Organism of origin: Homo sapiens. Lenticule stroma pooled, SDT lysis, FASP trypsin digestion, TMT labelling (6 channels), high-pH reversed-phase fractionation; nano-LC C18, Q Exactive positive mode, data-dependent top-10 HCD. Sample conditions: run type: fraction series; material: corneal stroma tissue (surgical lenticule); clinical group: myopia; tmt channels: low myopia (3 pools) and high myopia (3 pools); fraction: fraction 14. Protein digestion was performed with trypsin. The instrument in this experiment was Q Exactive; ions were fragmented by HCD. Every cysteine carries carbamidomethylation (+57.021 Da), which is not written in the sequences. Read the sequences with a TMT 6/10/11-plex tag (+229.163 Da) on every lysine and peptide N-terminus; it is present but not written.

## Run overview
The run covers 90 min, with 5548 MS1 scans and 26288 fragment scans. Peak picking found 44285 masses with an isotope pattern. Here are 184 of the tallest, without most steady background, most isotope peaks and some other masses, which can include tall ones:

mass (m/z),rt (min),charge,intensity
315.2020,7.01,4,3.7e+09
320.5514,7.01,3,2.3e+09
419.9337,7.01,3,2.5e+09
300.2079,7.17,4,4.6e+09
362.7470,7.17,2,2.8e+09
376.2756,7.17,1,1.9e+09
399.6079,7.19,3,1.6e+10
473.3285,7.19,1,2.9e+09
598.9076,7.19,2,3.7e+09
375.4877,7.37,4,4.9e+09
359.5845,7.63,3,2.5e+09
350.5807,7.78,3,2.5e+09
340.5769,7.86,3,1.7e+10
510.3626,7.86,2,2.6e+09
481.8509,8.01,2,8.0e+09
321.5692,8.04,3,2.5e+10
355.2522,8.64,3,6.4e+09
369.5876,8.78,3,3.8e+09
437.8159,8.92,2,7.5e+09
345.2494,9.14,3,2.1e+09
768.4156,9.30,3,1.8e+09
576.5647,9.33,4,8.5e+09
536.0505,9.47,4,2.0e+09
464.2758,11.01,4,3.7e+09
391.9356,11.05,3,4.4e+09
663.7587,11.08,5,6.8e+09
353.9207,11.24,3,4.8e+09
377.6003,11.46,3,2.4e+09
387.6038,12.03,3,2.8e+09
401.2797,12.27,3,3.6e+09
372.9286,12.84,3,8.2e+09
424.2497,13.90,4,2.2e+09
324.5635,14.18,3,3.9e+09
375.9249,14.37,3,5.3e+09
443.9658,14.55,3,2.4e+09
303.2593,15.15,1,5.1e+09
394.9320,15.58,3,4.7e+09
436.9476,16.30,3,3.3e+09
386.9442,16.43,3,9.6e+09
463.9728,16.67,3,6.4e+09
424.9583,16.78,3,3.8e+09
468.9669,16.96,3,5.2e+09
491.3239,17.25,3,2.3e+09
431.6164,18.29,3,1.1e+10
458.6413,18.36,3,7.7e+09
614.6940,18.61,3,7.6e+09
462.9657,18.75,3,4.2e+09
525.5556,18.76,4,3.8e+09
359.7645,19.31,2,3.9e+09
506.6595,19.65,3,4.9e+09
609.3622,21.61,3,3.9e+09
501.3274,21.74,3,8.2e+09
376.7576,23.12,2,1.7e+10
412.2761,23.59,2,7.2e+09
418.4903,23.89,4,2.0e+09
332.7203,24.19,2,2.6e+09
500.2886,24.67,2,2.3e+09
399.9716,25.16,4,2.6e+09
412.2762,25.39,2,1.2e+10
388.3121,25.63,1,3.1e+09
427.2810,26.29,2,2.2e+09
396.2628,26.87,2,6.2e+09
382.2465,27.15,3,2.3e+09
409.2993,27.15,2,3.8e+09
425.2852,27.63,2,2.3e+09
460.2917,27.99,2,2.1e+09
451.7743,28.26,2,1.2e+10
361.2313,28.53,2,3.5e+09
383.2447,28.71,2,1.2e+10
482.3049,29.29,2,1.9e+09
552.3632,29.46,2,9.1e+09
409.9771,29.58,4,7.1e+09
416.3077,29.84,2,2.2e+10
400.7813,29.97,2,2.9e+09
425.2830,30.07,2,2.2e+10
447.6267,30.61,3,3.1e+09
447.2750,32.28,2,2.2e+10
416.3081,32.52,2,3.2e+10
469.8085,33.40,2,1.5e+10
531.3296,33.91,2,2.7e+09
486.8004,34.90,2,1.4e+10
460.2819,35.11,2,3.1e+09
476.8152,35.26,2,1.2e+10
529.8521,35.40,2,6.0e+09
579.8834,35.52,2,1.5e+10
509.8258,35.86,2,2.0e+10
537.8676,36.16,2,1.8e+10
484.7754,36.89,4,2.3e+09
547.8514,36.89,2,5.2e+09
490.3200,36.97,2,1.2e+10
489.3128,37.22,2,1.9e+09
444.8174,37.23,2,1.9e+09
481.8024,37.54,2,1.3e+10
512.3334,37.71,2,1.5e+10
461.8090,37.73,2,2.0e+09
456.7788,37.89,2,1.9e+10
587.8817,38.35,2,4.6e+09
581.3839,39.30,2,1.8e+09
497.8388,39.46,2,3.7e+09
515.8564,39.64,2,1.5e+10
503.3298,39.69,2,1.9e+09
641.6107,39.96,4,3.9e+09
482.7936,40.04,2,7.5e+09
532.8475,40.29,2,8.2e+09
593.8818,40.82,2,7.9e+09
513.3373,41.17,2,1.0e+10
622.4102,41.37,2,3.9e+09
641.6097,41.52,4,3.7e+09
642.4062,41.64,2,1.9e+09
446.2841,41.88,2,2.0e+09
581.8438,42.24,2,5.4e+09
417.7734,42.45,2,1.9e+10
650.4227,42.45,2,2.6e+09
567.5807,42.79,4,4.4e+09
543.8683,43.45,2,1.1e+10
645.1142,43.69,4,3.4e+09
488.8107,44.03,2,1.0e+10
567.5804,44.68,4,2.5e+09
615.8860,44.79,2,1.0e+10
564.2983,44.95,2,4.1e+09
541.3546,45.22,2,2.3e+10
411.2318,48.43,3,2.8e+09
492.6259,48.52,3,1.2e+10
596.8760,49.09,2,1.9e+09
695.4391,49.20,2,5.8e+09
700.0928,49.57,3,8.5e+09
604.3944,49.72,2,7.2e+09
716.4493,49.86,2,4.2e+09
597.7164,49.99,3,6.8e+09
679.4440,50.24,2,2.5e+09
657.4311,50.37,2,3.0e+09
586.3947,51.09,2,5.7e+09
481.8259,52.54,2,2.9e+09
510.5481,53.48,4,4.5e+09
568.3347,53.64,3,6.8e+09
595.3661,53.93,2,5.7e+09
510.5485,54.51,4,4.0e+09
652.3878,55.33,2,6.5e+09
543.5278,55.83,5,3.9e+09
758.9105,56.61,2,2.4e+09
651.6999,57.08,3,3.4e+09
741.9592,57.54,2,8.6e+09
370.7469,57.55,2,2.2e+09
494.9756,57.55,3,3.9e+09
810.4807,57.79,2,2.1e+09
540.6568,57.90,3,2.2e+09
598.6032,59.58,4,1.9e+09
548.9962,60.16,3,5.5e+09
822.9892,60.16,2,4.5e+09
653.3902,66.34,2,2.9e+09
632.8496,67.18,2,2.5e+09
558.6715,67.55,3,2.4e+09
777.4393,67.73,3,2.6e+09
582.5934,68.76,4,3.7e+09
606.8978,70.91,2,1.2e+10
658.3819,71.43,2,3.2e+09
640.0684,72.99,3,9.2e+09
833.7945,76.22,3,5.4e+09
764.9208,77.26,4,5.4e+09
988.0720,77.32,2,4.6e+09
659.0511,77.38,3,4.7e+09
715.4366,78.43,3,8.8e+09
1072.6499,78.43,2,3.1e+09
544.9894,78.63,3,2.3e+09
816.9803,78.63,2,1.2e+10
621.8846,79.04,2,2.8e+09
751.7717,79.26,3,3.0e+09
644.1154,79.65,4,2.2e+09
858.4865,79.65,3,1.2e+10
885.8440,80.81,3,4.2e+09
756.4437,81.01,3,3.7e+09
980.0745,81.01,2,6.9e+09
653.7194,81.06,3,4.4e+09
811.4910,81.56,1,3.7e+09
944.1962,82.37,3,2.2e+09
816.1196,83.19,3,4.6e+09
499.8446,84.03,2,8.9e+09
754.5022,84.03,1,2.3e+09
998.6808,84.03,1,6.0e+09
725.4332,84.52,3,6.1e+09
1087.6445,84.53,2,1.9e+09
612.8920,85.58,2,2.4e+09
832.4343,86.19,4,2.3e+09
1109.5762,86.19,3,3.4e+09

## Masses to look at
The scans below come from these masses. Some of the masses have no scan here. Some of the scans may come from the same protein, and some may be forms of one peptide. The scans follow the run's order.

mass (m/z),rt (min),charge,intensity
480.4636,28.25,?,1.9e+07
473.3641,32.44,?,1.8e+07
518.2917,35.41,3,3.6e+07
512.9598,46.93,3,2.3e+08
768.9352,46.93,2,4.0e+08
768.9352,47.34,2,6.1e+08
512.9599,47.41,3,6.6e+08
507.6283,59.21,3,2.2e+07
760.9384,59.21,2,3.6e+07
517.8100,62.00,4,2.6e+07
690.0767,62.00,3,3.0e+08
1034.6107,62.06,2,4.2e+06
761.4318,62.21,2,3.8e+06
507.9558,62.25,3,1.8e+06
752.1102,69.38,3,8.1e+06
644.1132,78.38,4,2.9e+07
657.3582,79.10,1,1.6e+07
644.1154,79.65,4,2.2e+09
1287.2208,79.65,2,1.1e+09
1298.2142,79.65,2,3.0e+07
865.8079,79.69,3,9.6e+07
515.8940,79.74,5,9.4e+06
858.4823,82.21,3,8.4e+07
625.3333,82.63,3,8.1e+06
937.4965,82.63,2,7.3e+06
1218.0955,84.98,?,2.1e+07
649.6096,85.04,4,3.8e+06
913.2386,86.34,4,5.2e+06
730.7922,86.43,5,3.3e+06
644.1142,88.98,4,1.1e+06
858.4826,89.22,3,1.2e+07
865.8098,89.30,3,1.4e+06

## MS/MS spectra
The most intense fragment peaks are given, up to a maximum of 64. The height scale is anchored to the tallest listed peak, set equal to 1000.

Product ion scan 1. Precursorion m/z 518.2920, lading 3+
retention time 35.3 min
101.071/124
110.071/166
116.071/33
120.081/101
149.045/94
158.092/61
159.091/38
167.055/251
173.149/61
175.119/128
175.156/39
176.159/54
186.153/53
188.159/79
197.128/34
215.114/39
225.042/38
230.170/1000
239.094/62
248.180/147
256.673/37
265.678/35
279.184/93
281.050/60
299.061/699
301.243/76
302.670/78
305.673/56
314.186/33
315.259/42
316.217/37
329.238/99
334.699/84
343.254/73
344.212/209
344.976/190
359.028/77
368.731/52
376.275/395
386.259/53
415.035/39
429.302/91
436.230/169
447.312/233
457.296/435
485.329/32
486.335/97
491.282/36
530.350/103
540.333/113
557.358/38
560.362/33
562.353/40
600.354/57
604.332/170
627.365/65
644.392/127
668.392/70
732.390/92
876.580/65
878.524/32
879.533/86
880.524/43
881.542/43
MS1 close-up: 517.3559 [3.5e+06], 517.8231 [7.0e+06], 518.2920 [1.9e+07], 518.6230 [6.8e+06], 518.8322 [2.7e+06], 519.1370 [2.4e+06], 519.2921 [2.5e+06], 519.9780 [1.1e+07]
Interpretation: NLM[Oxidation]QLNM[Oxidation]AK - 99%
From: Keratocan (KERA, O60938)
What each peak is: imm(Q) = 101.071 | cleaved tag = 230.170 | a1 = 316.217 | b1 = 344.212 | y1 = 376.275 | a2 = 429.302 | y2 = 447.312 | b2 = 457.296 | y3-CH4SO = 530.350 | b3-CH4SO = 540.333 | b3 = 604.332 | y4-CH4SO = 644.392 | b4-CH4SO = 668.392 | b4 = 732.390

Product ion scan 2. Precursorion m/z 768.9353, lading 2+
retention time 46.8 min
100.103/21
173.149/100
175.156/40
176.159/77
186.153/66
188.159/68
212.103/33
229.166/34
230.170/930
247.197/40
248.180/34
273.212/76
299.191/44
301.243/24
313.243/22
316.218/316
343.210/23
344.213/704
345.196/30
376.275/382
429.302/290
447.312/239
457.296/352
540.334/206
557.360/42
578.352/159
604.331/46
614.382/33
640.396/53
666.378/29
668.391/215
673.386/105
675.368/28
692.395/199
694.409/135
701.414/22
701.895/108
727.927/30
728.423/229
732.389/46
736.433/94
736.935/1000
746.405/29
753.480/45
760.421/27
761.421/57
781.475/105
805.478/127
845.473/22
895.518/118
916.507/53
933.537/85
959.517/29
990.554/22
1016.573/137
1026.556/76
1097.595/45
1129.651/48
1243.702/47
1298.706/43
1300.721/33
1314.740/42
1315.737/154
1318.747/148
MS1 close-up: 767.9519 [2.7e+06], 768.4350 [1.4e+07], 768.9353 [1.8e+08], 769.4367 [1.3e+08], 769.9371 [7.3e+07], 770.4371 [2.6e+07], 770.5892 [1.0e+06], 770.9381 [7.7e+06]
Compared with scan 1, the neutral mass is about 16.00 Da lighter. The peaks in common include that scan's b1, b2, b3, b4, y1 and y2.
Interpretation: NLM[Oxidation]QLNMAK - 99%
From: Keratocan (KERA, O60938)
What each peak is: cleaved tag = 230.170 | a1 = 316.218 | b1 = 344.213 | y1 = 376.275 | a2 = 429.302 | y2 = 447.312 | b2 = 457.296 | b3-CH4SO = 540.334 | y3 = 578.352 | b3 = 604.331 | b4-CH4SO = 668.391 | y4-NH3 = 675.368 | y4 = 692.395 | b4 = 732.389 | parent-CH4SO^2 = 736.935 | parent-NH3^2 = 760.421 | b5-CH4SO = 781.475 | y5 = 805.478 | b5 = 845.473 | b6-CH4SO = 895.518 | y6-NH3 = 916.507 | y6 = 933.537 | b6 = 959.517 | y7-CH4SO = 1016.573 | b7-CH4SO = 1026.556 | b8-CH4SO = 1097.595 | y8-CH4SO = 1129.651

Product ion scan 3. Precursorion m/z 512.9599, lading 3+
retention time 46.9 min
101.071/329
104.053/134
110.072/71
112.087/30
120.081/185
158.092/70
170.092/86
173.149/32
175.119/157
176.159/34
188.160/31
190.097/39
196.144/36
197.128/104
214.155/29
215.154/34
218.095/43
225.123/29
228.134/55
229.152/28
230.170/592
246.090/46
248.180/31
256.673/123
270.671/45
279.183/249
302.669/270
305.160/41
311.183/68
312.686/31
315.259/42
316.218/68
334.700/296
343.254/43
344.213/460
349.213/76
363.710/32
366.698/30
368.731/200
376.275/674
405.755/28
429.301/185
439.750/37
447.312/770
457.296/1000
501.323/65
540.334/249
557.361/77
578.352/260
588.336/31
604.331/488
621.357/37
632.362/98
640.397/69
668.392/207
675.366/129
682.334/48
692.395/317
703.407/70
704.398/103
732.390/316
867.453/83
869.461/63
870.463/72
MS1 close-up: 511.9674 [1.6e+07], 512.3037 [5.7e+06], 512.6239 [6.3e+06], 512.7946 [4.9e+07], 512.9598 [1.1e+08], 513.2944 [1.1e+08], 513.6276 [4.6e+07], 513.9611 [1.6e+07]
Same neutral mass as scan 2, in a different charge state and at about the same time. The peaks in common include that scan's b1, b2, b3, b4, y1, y2, y3 and y4.
Interpretation: NLM[Oxidation]QLNMAK - 99%
From: Keratocan (KERA, O60938)
What each peak is: imm(Q) = 101.071 | imm(M) = 104.053 | int(NM-CO) = 218.095 | int(LN) = 228.134 | cleaved tag = 230.170 | int(NM) = 246.090 | a1 = 316.218 | b1 = 344.213 | y1 = 376.275 | a2 = 429.301 | y2 = 447.312 | b2 = 457.296 | b3-CH4SO = 540.334 | y3 = 578.352 | b3 = 604.331 | b4-CH4SO = 668.392 | y4-NH3 = 675.366 | y4 = 692.395 | a4 = 704.398 | b4 = 732.390

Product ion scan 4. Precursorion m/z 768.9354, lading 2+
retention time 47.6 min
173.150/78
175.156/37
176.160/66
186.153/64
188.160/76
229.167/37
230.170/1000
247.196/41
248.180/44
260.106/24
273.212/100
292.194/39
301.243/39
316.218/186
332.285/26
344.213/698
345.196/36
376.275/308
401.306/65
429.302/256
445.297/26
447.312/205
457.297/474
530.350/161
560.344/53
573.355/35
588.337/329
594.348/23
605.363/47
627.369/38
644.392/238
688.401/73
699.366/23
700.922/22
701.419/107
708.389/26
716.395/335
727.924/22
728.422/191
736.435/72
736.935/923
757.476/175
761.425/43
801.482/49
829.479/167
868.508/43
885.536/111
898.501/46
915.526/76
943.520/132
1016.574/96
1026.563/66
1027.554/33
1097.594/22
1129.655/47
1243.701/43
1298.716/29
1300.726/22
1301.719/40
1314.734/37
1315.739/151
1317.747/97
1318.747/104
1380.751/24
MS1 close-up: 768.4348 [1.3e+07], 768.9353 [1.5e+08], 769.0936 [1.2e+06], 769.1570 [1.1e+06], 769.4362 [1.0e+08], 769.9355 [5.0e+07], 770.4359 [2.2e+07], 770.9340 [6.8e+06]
Same precursor as scan 2. A modification may sit on another residue here, which would move the fragments between the two sites. Shared peaks include scan 2's b1, b2, y1 and y2.
Interpretation: NLMQLNM[Oxidation]AK - 99%
From: Keratocan (KERA, O60938)
What each peak is: cleaved tag = 230.170 | a1 = 316.218 | b1 = 344.213 | y1 = 376.275 | a2 = 429.302 | y2 = 447.312 | b2 = 457.297 | y3-CH4SO = 530.350 | a3 = 560.344 | b3 = 588.337 | y3 = 594.348 | y4-CH4SO = 644.392 | a4 = 688.401 | b4-NH3 = 699.366 | y4 = 708.389 | b4 = 716.395 | parent-CH4SO^2 = 736.935 | y5-CH4SO = 757.476 | a5 = 801.482 | b5 = 829.479 | y6-CH4SO = 885.536 | a6 = 915.526 | b6 = 943.520 | y7-CH4SO = 1016.574 | b7-CH4SO = 1026.563 | b8-CH4SO = 1097.594 | y8-CH4SO = 1129.655

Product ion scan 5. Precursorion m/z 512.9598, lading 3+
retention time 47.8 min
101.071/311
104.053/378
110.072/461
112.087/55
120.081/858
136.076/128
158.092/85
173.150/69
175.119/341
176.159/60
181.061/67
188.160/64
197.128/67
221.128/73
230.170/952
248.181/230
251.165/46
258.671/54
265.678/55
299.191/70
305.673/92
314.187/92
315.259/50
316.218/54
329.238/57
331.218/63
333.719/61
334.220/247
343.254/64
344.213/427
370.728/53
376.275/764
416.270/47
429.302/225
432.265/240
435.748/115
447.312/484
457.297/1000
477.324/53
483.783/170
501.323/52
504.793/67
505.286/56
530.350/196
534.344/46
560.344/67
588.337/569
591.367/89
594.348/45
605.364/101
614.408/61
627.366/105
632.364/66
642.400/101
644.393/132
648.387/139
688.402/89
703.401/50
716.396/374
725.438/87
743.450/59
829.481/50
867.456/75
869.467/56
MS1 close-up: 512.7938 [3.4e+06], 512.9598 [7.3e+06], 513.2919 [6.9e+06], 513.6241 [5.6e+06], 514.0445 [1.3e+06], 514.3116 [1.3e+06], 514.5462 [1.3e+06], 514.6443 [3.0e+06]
Same precursor as scan 3. A modification may sit on another residue here, which would move the fragments between the two sites. Shared peaks include scan 3's b1, b2, y1 and y2.
Interpretation: NLMQLNM[Oxidation]AK - 99%
From: Keratocan (KERA, O60938)
What each peak is: imm(Q) = 101.071 | imm(M) = 104.053 | cleaved tag = 230.170 | a1 = 316.218 | b1 = 344.213 | y1 = 376.275 | a2 = 429.302 | y2 = 447.312 | b2 = 457.297 | y3-CH4SO = 530.350 | a3 = 560.344 | b3 = 588.337 | y3 = 594.348 | y4-CH4SO = 644.393 | a4 = 688.402 | b4 = 716.396 | b5 = 829.481

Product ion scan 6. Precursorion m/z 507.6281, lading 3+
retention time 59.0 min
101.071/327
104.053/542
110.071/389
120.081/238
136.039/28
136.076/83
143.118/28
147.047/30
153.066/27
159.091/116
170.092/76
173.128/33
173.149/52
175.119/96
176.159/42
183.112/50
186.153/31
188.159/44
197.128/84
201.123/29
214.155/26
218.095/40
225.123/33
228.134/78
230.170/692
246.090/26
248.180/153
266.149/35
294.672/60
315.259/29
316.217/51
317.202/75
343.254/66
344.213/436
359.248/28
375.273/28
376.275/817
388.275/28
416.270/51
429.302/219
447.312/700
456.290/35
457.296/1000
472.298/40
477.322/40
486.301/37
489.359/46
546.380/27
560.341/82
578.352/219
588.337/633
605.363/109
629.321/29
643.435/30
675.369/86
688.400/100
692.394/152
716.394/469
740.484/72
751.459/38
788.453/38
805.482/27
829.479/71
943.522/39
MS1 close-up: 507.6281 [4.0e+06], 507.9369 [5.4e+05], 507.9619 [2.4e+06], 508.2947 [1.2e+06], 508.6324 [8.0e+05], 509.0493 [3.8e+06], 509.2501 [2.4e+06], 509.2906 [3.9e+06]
Against scan 2, this peptide measures about 15.99 Da lighter. Shared peaks include that scan's b1, b2, y1, y2, y3, y4 and y5. Shifted by that mass: that scan's b3 to 588.337, b4 to 716.394, b5 to 829.479, b6 to 943.522.
Interpretation: NLMQLNMAK - 99%
From: Keratocan (KERA, O60938)
What each peak is: imm(Q) = 101.071 | imm(M) = 104.053 | int(NM-CO) = 218.095 | int(LN) = 228.134 | cleaved tag = 230.170 | int(NM) = 246.090 | a1 = 316.217 | b1 = 344.213 | y1-NH3 = 359.248 | y1 = 376.275 | a2 = 429.302 | y2 = 447.312 | b2 = 457.296 | a3 = 560.341 | y3 = 578.352 | b3 = 588.337 | y4-NH3 = 675.369 | a4 = 688.400 | y4 = 692.394 | b4 = 716.394 | y5-NH3 = 788.453 | y5 = 805.482 | b5 = 829.479 | b6 = 943.522

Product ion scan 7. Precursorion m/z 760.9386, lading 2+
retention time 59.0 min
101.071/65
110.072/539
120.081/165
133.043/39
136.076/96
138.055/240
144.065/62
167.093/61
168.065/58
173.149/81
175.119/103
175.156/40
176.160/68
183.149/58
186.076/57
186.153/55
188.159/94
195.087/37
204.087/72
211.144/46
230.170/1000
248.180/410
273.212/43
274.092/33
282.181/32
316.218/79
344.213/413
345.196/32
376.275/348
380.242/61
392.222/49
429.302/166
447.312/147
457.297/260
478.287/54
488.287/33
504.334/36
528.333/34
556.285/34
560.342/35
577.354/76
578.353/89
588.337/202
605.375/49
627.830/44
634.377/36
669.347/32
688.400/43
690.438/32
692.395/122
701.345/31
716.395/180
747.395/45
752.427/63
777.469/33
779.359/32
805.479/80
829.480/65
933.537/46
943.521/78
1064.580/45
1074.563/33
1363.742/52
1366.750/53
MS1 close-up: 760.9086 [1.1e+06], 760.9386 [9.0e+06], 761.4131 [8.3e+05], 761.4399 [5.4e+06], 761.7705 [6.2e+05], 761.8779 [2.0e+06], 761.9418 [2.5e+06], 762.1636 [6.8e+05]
The same neutral mass as scan 6, in a different charge state and at about the same time. The peaks in common include that scan's b4, b5, b6, y1, y2, y3, y4 and y5.
Interpretation: NLMQLNMAK - 99%
From: Keratocan (KERA, O60938)
What each peak is: imm(Q) = 101.071 | cleaved tag = 230.170 | a1 = 316.218 | b1 = 344.213 | y1 = 376.275 | a2 = 429.302 | y2 = 447.312 | b2 = 457.297 | a3 = 560.342 | y3 = 578.353 | b3 = 588.337 | a4 = 688.400 | y4 = 692.395 | b4 = 716.395 | parent-NH3^2 = 752.427 | y5 = 805.479 | b5 = 829.480 | y6 = 933.537 | b6 = 943.521 | y7 = 1064.580 | b7 = 1074.563

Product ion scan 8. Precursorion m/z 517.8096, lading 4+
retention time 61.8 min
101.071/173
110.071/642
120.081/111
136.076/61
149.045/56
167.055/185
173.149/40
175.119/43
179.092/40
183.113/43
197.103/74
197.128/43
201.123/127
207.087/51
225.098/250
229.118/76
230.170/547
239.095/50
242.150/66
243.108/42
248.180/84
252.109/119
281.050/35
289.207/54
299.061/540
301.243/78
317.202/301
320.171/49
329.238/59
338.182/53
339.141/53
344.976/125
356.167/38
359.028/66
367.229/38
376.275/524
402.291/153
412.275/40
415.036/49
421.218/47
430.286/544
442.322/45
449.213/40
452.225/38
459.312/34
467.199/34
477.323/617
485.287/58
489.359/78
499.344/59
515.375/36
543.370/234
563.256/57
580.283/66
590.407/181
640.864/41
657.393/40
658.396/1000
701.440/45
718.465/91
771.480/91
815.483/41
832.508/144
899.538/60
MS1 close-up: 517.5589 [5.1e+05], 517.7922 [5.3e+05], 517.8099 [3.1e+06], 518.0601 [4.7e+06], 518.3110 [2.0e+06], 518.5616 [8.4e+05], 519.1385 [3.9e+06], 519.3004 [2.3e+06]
Interpretation: SILDLQLSHNQLTK - 99%
From: Keratocan (KERA, O60938)
What each peak is: imm(Q) = 101.071 | imm(H) = 110.071 | int(LS-H2O) = 183.113 | int(SH-CO) = 197.103 | int(LS) = 201.123 | int(SH-H2O) = 207.087 | int(SH) = 225.098 | int(LD) = 229.118 | cleaved tag = 230.170 | int(LQ) = 242.150 | int(NQ) = 243.108 | int(HN) = 252.109 | a1 = 289.207 | b1 = 317.202 | int(LSH-H2O) = 320.171 | int(LSH) = 338.182 | int(SHN) = 339.141 | y1 = 376.275 | a2 = 402.291 | b2-H2O = 412.275 | b2 = 430.286 | int(LSHN) = 452.225 | y2-H2O = 459.312 | int(SHNQ) = 467.199 | y2 = 477.323 | y6^2 = 485.287 | a3 = 515.375 | b3 = 543.370 | y3 = 590.407 | y9-NH3^2 = 640.864 | b4 = 658.396 | y4-NH3 = 701.440 | y4 = 718.465 | b5 = 771.480 | y5-NH3 = 815.483 | y5 = 832.508 | b6 = 899.538

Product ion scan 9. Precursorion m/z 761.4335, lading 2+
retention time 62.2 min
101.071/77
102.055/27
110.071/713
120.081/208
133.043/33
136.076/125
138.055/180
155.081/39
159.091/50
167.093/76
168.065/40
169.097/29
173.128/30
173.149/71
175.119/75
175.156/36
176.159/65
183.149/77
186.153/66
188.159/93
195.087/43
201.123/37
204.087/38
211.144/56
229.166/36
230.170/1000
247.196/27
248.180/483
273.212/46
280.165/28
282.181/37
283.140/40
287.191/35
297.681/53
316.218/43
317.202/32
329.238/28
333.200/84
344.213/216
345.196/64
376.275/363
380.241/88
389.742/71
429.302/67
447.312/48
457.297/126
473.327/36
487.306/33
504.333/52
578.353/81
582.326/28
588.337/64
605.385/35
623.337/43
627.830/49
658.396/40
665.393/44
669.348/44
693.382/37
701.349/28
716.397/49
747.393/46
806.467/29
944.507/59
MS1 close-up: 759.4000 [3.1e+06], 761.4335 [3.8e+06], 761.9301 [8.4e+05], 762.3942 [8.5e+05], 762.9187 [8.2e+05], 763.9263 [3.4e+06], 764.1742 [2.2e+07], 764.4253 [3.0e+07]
Against scan 7, the neutral mass is about 0.99 Da heavier. The peaks in common include scan 7's b1, b2, b3, b4, y1, y2 and y3. Shifted by that mass: that scan's b6 to 944.507, y4 to 693.382, y5 to 806.467.
Interpretation: NLMQLN[Deamidated]MAK - 99%
From: Keratocan (KERA, O60938)
What each peak is: imm(Q) = 101.071 | cleaved tag = 230.170 | a1 = 316.218 | b1 = 344.213 | y1 = 376.275 | a2 = 429.302 | y2 = 447.312 | b2 = 457.297 | y3 = 578.353 | b3 = 588.337 | y4 = 693.382 | b4 = 716.397 | y5 = 806.467 | b6 = 944.507

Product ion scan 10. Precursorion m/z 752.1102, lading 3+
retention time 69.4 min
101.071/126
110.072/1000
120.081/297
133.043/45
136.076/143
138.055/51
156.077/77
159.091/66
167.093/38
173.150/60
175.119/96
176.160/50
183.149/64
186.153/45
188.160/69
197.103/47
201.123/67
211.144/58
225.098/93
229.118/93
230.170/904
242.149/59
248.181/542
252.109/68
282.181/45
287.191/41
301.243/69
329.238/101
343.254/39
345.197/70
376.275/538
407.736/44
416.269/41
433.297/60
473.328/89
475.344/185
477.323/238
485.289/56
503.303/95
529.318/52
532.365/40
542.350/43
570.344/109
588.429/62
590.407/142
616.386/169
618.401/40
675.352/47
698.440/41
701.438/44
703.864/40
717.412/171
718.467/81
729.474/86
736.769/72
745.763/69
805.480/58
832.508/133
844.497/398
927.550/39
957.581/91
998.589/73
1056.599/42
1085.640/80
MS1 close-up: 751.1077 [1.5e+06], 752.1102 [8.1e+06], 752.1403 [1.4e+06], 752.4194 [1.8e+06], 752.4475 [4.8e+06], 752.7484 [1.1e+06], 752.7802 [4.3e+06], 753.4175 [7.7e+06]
Compared with scan 8, this peptide measures about 186.10 Da heavier. Recurring here: scan 8's y1, y2, y3, y4, y5 and y6^2. Shifted by that mass: scan 8's b1 to 503.303 (b3 here), b2 to 616.386 (b4 here), b3 to 729.474 (b5 here), b4 to 844.497 (b6 here), b5 to 957.581 (b7 here).
Interpretation: VSSILDLQLSHNQLTK - 99%
From: Keratocan (KERA, O60938)
What each peak is: imm(Q) = 101.071 | imm(H) = 110.072 | int(SH-CO) = 197.103 | int(SI) = 201.123 | int(SH) = 225.098 | int(LD) = 229.118 | cleaved tag = 230.170 | int(LQ) = 242.149 | int(HN) = 252.109 | y3-NH3^2 = 287.191 | a1 = 301.243 | b1 = 329.238 | y1 = 376.275 | b2 = 416.269 | y2 = 477.323 | y6^2 = 485.289 | b3 = 503.303 | y3 = 590.407 | b4 = 616.386 | y4-NH3 = 701.438 | y4 = 718.467 | b5 = 729.474 | y5 = 832.508 | b6 = 844.497 | b7 = 957.581 | y7 = 1056.599 | b8 = 1085.640

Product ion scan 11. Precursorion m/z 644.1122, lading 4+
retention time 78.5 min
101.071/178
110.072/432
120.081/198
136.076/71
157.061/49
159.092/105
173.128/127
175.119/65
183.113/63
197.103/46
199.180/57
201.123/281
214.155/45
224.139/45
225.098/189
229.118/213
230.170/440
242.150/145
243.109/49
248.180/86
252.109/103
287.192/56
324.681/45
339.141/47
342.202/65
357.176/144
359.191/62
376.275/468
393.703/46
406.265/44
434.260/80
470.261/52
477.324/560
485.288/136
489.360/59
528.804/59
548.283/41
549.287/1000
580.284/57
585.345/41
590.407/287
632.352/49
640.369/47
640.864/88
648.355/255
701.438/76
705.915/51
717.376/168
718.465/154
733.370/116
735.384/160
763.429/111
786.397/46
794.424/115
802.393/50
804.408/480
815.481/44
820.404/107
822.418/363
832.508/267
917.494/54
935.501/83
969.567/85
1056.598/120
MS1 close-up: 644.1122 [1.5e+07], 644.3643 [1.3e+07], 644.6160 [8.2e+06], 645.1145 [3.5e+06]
Relative to scan 10, this peptide measures about 319.11 Da heavier. Shared peaks include scan 10's y1, y2, y3, y4, y5, y6^2 and y7. Shifted by that mass: that scan's b1 to 648.355 (b4 here), b2 to 735.384 (b5 here), b3 to 822.418 (b6 here), b4 to 935.501 (b7 here).
Interpretation: GFDVSSILDLQLSHNQLTK - 99%
From: Keratocan (KERA, O60938)
What each peak is: imm(Q) = 101.071 | imm(H) = 110.072 | imm(F) = 120.081 | int(SI-CO) = 173.128 | int(SI-H2O) = 183.113 | int(SH-CO) = 197.103 | int(SI) = 201.123 | int(LQ-CO) = 214.155 | int(SH) = 225.098 | int(LD) = 229.118 | cleaved tag = 230.170 | int(LQ) = 242.150 | int(NQ) = 243.109 | int(HN) = 252.109 | b1 = 287.192 | int(SHN) = 339.141 | int(ILD) = 342.202 | int(DLQ) = 357.176 | y1 = 376.275 | a2 = 406.265 | b2 = 434.260 | int(LDLQ) = 470.261 | y2 = 477.324 | y6^2 = 485.288 | y7^2 = 528.804 | b3 = 549.287 | y8^2 = 585.345 | y3 = 590.407 | y9-H2O^2 = 640.369 | y9-NH3^2 = 640.864 | b4 = 648.355 | y4-NH3 = 701.438 | y10^2 = 705.915 | b5-H2O = 717.376 | y4 = 718.465 | b5 = 735.384 | y11^2 = 763.429 | a6 = 794.424 | b6-H2O = 804.408 | y5-NH3 = 815.481 | b6 = 822.418 | y5 = 832.508 | b7-H2O = 917.494 | b7 = 935.501 | y6 = 969.567 | y7 = 1056.598

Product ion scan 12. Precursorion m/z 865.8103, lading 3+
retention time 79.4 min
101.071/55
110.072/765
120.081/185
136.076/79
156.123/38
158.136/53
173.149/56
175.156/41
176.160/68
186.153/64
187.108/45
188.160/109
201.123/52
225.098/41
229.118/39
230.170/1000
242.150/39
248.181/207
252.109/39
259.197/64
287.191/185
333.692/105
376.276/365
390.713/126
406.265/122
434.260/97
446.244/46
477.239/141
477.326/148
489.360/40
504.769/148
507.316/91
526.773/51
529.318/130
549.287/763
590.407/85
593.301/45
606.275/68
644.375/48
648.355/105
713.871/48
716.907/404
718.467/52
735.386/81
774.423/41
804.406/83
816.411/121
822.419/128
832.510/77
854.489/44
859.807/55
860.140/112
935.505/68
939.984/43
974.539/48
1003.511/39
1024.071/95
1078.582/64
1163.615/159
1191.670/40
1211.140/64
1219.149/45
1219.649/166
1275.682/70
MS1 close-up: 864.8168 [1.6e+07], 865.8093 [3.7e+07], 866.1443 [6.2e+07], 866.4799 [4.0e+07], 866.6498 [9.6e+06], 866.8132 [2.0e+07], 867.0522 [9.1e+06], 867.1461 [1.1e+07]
Interpretation: no confident match

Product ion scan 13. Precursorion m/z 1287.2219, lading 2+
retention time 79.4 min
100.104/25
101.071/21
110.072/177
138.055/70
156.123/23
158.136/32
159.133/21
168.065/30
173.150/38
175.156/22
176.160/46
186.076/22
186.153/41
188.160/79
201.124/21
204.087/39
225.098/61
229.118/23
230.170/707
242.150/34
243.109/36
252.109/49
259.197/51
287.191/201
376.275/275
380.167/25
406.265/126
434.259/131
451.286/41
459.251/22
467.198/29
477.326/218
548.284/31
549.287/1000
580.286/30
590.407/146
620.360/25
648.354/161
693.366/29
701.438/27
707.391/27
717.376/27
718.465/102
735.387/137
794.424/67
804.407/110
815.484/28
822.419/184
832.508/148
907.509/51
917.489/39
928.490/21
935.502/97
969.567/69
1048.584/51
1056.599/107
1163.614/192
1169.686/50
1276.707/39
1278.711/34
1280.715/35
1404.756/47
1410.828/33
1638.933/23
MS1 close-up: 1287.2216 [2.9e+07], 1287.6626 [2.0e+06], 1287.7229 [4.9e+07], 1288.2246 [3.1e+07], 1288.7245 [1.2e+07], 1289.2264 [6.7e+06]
Same neutral mass as scan 11, in a different charge state. Recurring here: scan 11's b7, y1, y2, y3, y4, y5, y6 and y7.
Interpretation: GFDVSSILDLQLSHNQLTK - 99%
From: Keratocan (KERA, O60938)
What each peak is: imm(Q) = 101.071 | imm(H) = 110.072 | int(SI) = 201.124 | int(SH) = 225.098 | int(LD) = 229.118 | cleaved tag = 230.170 | int(LQ) = 242.150 | int(NQ) = 243.109 | int(HN) = 252.109 | a1 = 259.197 | b1 = 287.191 | y1 = 376.275 | int(HNQ) = 380.167 | a2 = 406.265 | b2 = 434.259 | int(SHNQ) = 467.198 | y2 = 477.326 | b3 = 549.287 | y3 = 590.407 | a4 = 620.360 | b4 = 648.354 | y4-NH3 = 701.438 | a5 = 707.391 | b5-H2O = 717.376 | y4 = 718.465 | b5 = 735.387 | a6 = 794.424 | b6-H2O = 804.407 | y5-NH3 = 815.484 | b6 = 822.419 | y5 = 832.508 | a7 = 907.509 | b7-H2O = 917.489 | b15^2 = 928.490 | b7 = 935.502 | y6 = 969.567 | b8 = 1048.584 | y7 = 1056.599 | b9 = 1163.614 | y8 = 1169.686 | b10 = 1276.707 | parent-NH3^2 = 1278.711 | y9-NH3 = 1280.715 | b11 = 1404.756 | y10 = 1410.828 | y12 = 1638.933

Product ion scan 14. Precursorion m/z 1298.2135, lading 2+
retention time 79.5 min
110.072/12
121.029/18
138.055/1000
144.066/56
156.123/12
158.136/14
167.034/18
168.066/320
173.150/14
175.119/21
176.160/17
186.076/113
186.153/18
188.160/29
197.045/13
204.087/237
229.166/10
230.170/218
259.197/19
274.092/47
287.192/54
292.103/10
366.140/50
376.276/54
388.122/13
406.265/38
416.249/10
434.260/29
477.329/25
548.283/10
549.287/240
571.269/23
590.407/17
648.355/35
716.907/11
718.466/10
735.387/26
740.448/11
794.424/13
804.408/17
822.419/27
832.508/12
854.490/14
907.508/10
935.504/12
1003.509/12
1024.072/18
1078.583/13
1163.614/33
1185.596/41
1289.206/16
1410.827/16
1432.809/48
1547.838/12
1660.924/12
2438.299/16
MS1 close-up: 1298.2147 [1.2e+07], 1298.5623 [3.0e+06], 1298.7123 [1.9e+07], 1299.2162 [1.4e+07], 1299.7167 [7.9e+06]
Interpretation: unidentified

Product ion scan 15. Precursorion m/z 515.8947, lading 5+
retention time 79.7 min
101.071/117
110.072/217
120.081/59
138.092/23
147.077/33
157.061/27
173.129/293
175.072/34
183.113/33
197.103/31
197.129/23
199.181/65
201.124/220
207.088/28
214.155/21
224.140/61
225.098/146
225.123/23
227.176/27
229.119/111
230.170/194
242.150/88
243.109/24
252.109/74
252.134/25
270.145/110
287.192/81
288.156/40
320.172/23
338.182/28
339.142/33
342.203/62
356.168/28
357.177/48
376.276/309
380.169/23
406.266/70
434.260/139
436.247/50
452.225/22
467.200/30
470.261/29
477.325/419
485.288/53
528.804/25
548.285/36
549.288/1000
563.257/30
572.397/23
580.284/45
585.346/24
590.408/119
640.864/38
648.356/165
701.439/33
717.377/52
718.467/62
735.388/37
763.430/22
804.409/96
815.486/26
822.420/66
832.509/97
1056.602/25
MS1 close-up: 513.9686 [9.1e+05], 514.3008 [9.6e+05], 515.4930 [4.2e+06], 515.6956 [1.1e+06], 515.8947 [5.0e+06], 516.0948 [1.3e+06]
Interpretation: GFDVSSILDLQLSHNQLTK with an M+2 precursor - 99%
From: Keratocan (KERA, O60938)
What each peak is: imm(Q) = 101.071 | imm(H) = 110.072 | imm(F) = 120.081 | int(SS-CO) = 147.077 | int(SS-H2O) = 157.061 | int(SI-CO) = 173.129 | int(SS) = 175.072 | int(SI-H2O) = 183.113 | int(SH-CO) = 197.103 | int(IL-CO) = 199.181 | int(SI) = 201.124 | int(SH-H2O) = 207.088 | int(LQ-CO) = 214.155 | int(SH) = 225.098 | int(IL) = 227.176 | int(LD) = 229.119 | cleaved tag = 230.170 | int(LQ) = 242.150 | int(NQ) = 243.109 | int(HN) = 252.109 | int(SSI-H2O) = 270.145 | b1 = 287.192 | int(SSI) = 288.156 | int(LSH-H2O) = 320.172 | int(LSH) = 338.182 | int(SHN) = 339.142 | int(ILD) = 342.203 | int(DLQ) = 357.177 | y1 = 376.276 | int(HNQ) = 380.169 | a2 = 406.266 | b2 = 434.260 | int(LSHN) = 452.225 | int(SHNQ) = 467.200 | int(LDLQ) = 470.261 | y2 = 477.325 | y6^2 = 485.288 | y7^2 = 528.804 | b3 = 549.288 | y3-H2O = 572.397 | y8^2 = 585.346 | y3 = 590.408 | y9-NH3^2 = 640.864 | b4 = 648.356 | y4-NH3 = 701.439 | b5-H2O = 717.377 | y4 = 718.467 | b5 = 735.388 | y11^2 = 763.430 | b6-H2O = 804.409 | y5-NH3 = 815.486 | b6 = 822.420 | y5 = 832.509 | y7 = 1056.602

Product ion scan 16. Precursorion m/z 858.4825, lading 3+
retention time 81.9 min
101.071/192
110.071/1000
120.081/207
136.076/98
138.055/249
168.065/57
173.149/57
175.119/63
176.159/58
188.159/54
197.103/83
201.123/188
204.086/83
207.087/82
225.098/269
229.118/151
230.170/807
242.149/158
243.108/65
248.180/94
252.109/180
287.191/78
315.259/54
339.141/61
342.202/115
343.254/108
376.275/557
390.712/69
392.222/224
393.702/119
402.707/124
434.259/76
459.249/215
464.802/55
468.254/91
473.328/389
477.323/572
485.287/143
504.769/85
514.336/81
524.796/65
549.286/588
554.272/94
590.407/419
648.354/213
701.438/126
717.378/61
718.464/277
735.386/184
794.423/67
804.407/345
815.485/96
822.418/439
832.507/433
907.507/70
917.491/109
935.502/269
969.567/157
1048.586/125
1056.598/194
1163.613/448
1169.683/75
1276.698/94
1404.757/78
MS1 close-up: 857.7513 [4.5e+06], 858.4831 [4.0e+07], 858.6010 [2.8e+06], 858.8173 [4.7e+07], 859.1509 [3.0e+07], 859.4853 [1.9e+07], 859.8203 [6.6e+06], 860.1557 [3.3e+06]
The same neutral mass as scan 13, in a different charge state, but 2 min later. The peaks in common include that scan's y1, y2, y3, y4, y5, y6, y7 and y8.
Interpretation: GFDVSSILDLQLSHNQLTK - 99%
From: Keratocan (KERA, O60938)
What each peak is: imm(Q) = 101.071 | imm(H) = 110.071 | imm(F) = 120.081 | int(SH-CO) = 197.103 | int(SI) = 201.123 | int(SH-H2O) = 207.087 | int(SH) = 225.098 | int(LD) = 229.118 | cleaved tag = 230.170 | int(LQ) = 242.149 | int(NQ) = 243.108 | int(HN) = 252.109 | b1 = 287.191 | int(SHN) = 339.141 | int(ILD) = 342.202 | y1 = 376.275 | b2 = 434.259 | y2 = 477.323 | y6^2 = 485.287 | b3 = 549.286 | y3 = 590.407 | b4 = 648.354 | y4-NH3 = 701.438 | b5-H2O = 717.378 | y4 = 718.464 | b5 = 735.386 | a6 = 794.423 | b6-H2O = 804.407 | y5-NH3 = 815.485 | b6 = 822.418 | y5 = 832.507 | a7 = 907.507 | b7-H2O = 917.491 | b7 = 935.502 | y6 = 969.567 | b8 = 1048.586 | y7 = 1056.598 | b9 = 1163.613 | y8 = 1169.683 | b10 = 1276.698 | b11 = 1404.757

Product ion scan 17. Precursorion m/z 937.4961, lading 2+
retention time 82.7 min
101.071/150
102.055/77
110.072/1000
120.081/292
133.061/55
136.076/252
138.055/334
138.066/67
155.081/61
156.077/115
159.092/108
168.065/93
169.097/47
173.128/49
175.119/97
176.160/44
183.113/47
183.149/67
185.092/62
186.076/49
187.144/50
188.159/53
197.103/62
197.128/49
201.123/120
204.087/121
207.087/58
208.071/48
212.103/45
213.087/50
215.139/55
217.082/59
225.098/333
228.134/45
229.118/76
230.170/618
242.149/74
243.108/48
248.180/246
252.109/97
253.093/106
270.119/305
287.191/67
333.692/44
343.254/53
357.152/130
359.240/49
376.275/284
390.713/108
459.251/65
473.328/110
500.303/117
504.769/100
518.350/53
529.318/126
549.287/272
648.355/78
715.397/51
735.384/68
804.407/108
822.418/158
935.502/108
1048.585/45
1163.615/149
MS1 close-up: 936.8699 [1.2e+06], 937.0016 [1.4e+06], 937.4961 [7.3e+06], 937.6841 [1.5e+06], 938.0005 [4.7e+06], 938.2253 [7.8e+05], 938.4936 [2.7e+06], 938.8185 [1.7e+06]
Compared with scan 11, this peptide measures about 699.44 Da lighter. Shared peaks include scan 11's b1, b3, b4, b5, b6 and b7. Moved by the same mass: scan 11's y5 to 133.061 (y1 here), y6 to 270.119 (y2 here), y7 to 357.152 (y3 here).
Interpretation: GFDVSSILDLQLSHN - 99%
From: Keratocan (KERA, O60938)
What each peak is: imm(Q) = 101.071 | imm(H) = 110.072 | imm(F) = 120.081 | y1 = 133.061 | cleaved tag = 230.170 | y2-H2O = 252.109 | y2-NH3 = 253.093 | y2 = 270.119 | b1 = 287.191 | y3 = 357.152 | b3 = 549.287 | b4 = 648.355 | b5 = 735.384 | b6-H2O = 804.407 | b6 = 822.418 | b7 = 935.502 | b8 = 1048.585 | b9 = 1163.615

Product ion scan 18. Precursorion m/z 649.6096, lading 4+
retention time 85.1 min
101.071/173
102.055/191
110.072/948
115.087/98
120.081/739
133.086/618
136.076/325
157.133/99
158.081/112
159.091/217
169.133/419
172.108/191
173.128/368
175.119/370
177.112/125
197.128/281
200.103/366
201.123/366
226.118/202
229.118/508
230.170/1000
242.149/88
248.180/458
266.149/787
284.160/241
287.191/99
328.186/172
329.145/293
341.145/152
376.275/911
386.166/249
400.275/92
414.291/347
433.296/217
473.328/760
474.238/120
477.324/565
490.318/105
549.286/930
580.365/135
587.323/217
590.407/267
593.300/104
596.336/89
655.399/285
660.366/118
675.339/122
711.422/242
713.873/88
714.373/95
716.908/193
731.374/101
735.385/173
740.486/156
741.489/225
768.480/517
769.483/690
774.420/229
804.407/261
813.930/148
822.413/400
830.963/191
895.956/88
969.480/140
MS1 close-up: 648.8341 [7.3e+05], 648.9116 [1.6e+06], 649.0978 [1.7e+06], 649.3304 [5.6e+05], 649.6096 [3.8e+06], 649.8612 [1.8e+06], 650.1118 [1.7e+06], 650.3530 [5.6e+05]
Interpretation: no reliable match

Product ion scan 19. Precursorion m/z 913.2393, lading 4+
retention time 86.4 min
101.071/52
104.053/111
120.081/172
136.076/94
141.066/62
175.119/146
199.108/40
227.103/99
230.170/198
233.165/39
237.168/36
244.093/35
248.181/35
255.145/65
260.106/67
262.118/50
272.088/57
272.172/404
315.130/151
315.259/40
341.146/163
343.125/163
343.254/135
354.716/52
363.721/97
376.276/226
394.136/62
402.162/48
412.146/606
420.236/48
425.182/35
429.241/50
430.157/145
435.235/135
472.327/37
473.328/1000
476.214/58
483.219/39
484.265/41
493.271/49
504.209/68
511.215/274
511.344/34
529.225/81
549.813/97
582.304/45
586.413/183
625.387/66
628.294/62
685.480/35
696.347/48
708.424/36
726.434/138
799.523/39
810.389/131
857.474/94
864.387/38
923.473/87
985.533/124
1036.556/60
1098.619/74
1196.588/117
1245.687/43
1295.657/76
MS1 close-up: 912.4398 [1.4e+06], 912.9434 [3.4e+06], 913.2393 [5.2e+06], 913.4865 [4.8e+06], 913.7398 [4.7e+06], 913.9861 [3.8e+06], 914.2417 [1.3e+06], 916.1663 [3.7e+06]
Interpretation: LPANTMQLFLDNNSIEGIPENYFNVIPK - 90%
From: Keratocan (KERA, O60938)
What each peak is: imm(Q) = 101.071 | imm(M) = 104.053 | imm(F) = 120.081 | imm(Y) = 136.076 | cleaved tag = 230.170 | y2^2 = 237.168 | a1 = 315.259 | int(PEN) = 341.146 | b1 = 343.254 | y1 = 376.276 | int(NYF) = 425.182 | y2 = 473.328 | int(PENY) = 504.209 | b3 = 511.344 | y3 = 586.413 | b4 = 625.387 | y4 = 685.480 | b5-H2O = 708.424 | b5 = 726.434 | y5 = 799.523 | b6 = 857.474 | b7 = 985.533 | b8 = 1098.619 | b9 = 1245.687

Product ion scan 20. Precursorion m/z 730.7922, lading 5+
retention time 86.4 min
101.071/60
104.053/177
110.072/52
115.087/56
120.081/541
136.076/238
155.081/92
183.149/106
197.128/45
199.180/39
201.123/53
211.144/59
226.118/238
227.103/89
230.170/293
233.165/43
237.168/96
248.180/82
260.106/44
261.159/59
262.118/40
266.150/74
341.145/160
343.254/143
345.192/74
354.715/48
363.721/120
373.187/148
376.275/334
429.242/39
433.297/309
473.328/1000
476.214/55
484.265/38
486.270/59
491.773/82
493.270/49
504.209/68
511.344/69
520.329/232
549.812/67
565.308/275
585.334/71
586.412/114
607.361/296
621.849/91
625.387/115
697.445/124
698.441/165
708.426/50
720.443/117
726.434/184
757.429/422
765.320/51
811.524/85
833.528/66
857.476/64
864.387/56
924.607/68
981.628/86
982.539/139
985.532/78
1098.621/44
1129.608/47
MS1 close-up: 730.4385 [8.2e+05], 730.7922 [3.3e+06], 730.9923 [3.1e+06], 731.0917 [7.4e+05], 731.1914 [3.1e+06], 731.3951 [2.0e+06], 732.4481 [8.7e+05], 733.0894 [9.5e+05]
Same neutral mass as scan 19, in a different charge state and at about the same time. Recurring here: that scan's b5, b6, b7, b8, y1, y2, y2^2 and y3.
Interpretation: LPANTMQLFLDNNSIEGIPENYFNVIPK - 90%
From: Keratocan (KERA, O60938)
What each peak is: imm(Q) = 101.071 | imm(M) = 104.053 | imm(F) = 120.081 | imm(Y) = 136.076 | cleaved tag = 230.170 | y2^2 = 237.168 | int(PEN) = 341.145 | b1 = 343.254 | y1 = 376.275 | y2 = 473.328 | int(PENY) = 504.209 | b3 = 511.344 | y3 = 586.412 | b4 = 625.387 | a5 = 698.441 | b5-H2O = 708.426 | b5 = 726.434 | int(PENYFN) = 765.320 | b6 = 857.476 | b7 = 985.532 | b8 = 1098.621

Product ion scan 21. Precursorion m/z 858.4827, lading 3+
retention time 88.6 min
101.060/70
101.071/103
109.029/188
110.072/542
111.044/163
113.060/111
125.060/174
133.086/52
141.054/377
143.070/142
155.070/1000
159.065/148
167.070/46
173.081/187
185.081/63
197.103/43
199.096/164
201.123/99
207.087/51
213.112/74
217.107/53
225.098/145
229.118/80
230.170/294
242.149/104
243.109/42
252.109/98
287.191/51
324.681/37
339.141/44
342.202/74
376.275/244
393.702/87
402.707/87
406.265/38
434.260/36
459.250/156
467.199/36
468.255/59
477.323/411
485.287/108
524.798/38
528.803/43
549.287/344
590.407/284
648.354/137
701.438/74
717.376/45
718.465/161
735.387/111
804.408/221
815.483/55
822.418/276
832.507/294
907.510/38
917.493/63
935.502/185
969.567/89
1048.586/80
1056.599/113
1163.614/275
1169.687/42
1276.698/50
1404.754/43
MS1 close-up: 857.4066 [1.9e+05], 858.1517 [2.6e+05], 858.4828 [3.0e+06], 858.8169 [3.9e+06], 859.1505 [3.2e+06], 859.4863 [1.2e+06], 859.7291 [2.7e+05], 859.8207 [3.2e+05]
The same precursor as scan 16, but 7 min later. Recurring here: scan 16's y2, y3, y4, y5, y6, y6^2, y7 and y8.
Interpretation: GFDVSSILDLQLSHNQLTK - 99%
From: Keratocan (KERA, O60938)
What each peak is: imm(Q) = 101.071 | imm(H) = 110.072 | int(SH-CO) = 197.103 | int(SI) = 201.123 | int(SH-H2O) = 207.087 | int(SH) = 225.098 | int(LD) = 229.118 | cleaved tag = 230.170 | int(LQ) = 242.149 | int(NQ) = 243.109 | int(HN) = 252.109 | b1 = 287.191 | int(SHN) = 339.141 | int(ILD) = 342.202 | y1 = 376.275 | a2 = 406.265 | b2 = 434.260 | int(SHNQ) = 467.199 | y2 = 477.323 | y6^2 = 485.287 | y7^2 = 528.803 | b3 = 549.287 | y3 = 590.407 | b4 = 648.354 | y4-NH3 = 701.438 | b5-H2O = 717.376 | y4 = 718.465 | b5 = 735.387 | b6-H2O = 804.408 | y5-NH3 = 815.483 | b6 = 822.418 | y5 = 832.507 | a7 = 907.510 | b7-H2O = 917.493 | b7 = 935.502 | y6 = 969.567 | b8 = 1048.586 | y7 = 1056.599 | b9 = 1163.614 | y8 = 1169.687 | b10 = 1276.698 | b11 = 1404.754

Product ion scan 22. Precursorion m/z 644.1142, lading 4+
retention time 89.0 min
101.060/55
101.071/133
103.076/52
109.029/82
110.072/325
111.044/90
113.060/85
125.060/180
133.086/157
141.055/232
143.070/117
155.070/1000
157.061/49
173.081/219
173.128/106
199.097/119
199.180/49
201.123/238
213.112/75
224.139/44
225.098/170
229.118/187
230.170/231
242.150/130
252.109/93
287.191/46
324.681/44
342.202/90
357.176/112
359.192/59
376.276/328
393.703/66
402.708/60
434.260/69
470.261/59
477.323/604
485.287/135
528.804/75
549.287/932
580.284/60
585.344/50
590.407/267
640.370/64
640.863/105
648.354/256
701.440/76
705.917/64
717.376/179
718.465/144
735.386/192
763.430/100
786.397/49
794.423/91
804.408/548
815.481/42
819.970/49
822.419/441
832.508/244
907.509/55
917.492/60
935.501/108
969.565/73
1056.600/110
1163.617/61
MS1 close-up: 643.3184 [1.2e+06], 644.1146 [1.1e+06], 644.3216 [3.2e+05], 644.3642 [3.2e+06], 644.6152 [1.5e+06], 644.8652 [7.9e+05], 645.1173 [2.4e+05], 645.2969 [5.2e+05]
Same neutral mass as scan 21, in a different charge state and at about the same time. Shared peaks include scan 21's y2, y3, y4, y5, y6, y6^2, y7 and y7^2.
Interpretation: GFDVSSILDLQLSHNQLTK - 99%
From: Keratocan (KERA, O60938)
What each peak is: imm(Q) = 101.071 | imm(H) = 110.072 | int(SI-CO) = 173.128 | int(SI) = 201.123 | int(SH) = 225.098 | int(LD) = 229.118 | cleaved tag = 230.170 | int(LQ) = 242.150 | int(HN) = 252.109 | b1 = 287.191 | int(ILD) = 342.202 | int(DLQ) = 357.176 | y1 = 376.276 | b2 = 434.260 | int(LDLQ) = 470.261 | y2 = 477.323 | y6^2 = 485.287 | y7^2 = 528.804 | b3 = 549.287 | y8^2 = 585.344 | y3 = 590.407 | y9-H2O^2 = 640.370 | y9-NH3^2 = 640.863 | b4 = 648.354 | y4-NH3 = 701.440 | y10^2 = 705.917 | b5-H2O = 717.376 | y4 = 718.465 | b5 = 735.386 | y11^2 = 763.430 | a6 = 794.423 | b6-H2O = 804.408 | y5-NH3 = 815.481 | y12^2 = 819.970 | b6 = 822.419 | y5 = 832.508 | a7 = 907.509 | b7-H2O = 917.492 | b7 = 935.501 | y6 = 969.565 | y7 = 1056.600 | b9 = 1163.617

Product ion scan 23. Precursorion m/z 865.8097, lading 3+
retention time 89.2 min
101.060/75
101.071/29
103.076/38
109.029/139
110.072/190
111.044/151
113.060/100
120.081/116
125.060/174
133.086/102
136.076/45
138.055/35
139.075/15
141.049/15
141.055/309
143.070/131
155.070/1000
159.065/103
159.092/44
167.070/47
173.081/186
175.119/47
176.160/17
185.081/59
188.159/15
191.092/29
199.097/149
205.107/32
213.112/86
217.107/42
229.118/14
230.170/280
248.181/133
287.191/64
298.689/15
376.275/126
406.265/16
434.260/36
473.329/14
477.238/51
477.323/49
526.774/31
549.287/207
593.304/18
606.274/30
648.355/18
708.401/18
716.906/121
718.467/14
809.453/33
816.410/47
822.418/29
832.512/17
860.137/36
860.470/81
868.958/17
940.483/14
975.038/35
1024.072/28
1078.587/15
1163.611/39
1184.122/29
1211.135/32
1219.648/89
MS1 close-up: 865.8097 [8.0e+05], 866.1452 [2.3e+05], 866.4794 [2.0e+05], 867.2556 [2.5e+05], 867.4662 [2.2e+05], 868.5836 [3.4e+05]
Interpretation: no reliable match

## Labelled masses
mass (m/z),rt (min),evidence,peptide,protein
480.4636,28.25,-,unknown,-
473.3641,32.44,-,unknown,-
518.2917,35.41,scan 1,NLM[Oxidation]QLNM[Oxidation]AK,KERA
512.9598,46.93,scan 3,NLM[Oxidation]QLNMAK,KERA
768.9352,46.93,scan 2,NLM[Oxidation]QLNMAK,KERA
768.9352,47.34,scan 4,NLMQLNM[Oxidation]AK,KERA
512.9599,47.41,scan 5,NLMQLNM[Oxidation]AK,KERA
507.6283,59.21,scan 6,NLMQLNMAK,KERA
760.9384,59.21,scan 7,NLMQLNMAK,KERA
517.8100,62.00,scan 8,SILDLQLSHNQLTK,KERA
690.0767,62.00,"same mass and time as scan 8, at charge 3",SILDLQLSHNQLTK,KERA
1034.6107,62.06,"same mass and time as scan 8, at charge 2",SILDLQLSHNQLTK,KERA
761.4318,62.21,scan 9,NLMQLN[Deamidated]MAK,KERA
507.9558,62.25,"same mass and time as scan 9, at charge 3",NLMQLN[Deamidated]MAK,KERA
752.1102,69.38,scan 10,VSSILDLQLSHNQLTK,KERA
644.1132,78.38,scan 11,GFDVSSILDLQLSHNQLTK,KERA
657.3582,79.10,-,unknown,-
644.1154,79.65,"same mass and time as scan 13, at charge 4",GFDVSSILDLQLSHNQLTK,KERA
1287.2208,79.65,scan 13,GFDVSSILDLQLSHNQLTK,KERA
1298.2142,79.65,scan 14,unknown,-
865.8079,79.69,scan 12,unknown,-
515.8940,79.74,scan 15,GFDVSSILDLQLSHNQLTK with an M+2 precursor,KERA
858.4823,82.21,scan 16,GFDVSSILDLQLSHNQLTK,KERA
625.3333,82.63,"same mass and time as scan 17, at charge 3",GFDVSSILDLQLSHN,KERA
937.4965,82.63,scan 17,GFDVSSILDLQLSHN,KERA
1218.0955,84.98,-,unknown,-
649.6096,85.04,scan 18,unknown,-
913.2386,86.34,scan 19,LPANTMQLFLDNNSIEGIPENYFNVIPK,KERA
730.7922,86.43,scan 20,LPANTMQLFLDNNSIEGIPENYFNVIPK,KERA
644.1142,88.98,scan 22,GFDVSSILDLQLSHNQLTK,KERA
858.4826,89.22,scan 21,GFDVSSILDLQLSHNQLTK,KERA
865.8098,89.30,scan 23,unknown,-

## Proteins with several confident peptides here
- Scans 1, 2, 3, 4, 5, 6, 7, 8, 9, 10, 11, 13, 15, 16, 17, 19, 20, 21 and 22: 6 peptides of Keratocan (KERA, O60938). These scans cover residues 193-201, 211-238 and 258-276 of its 352 residues.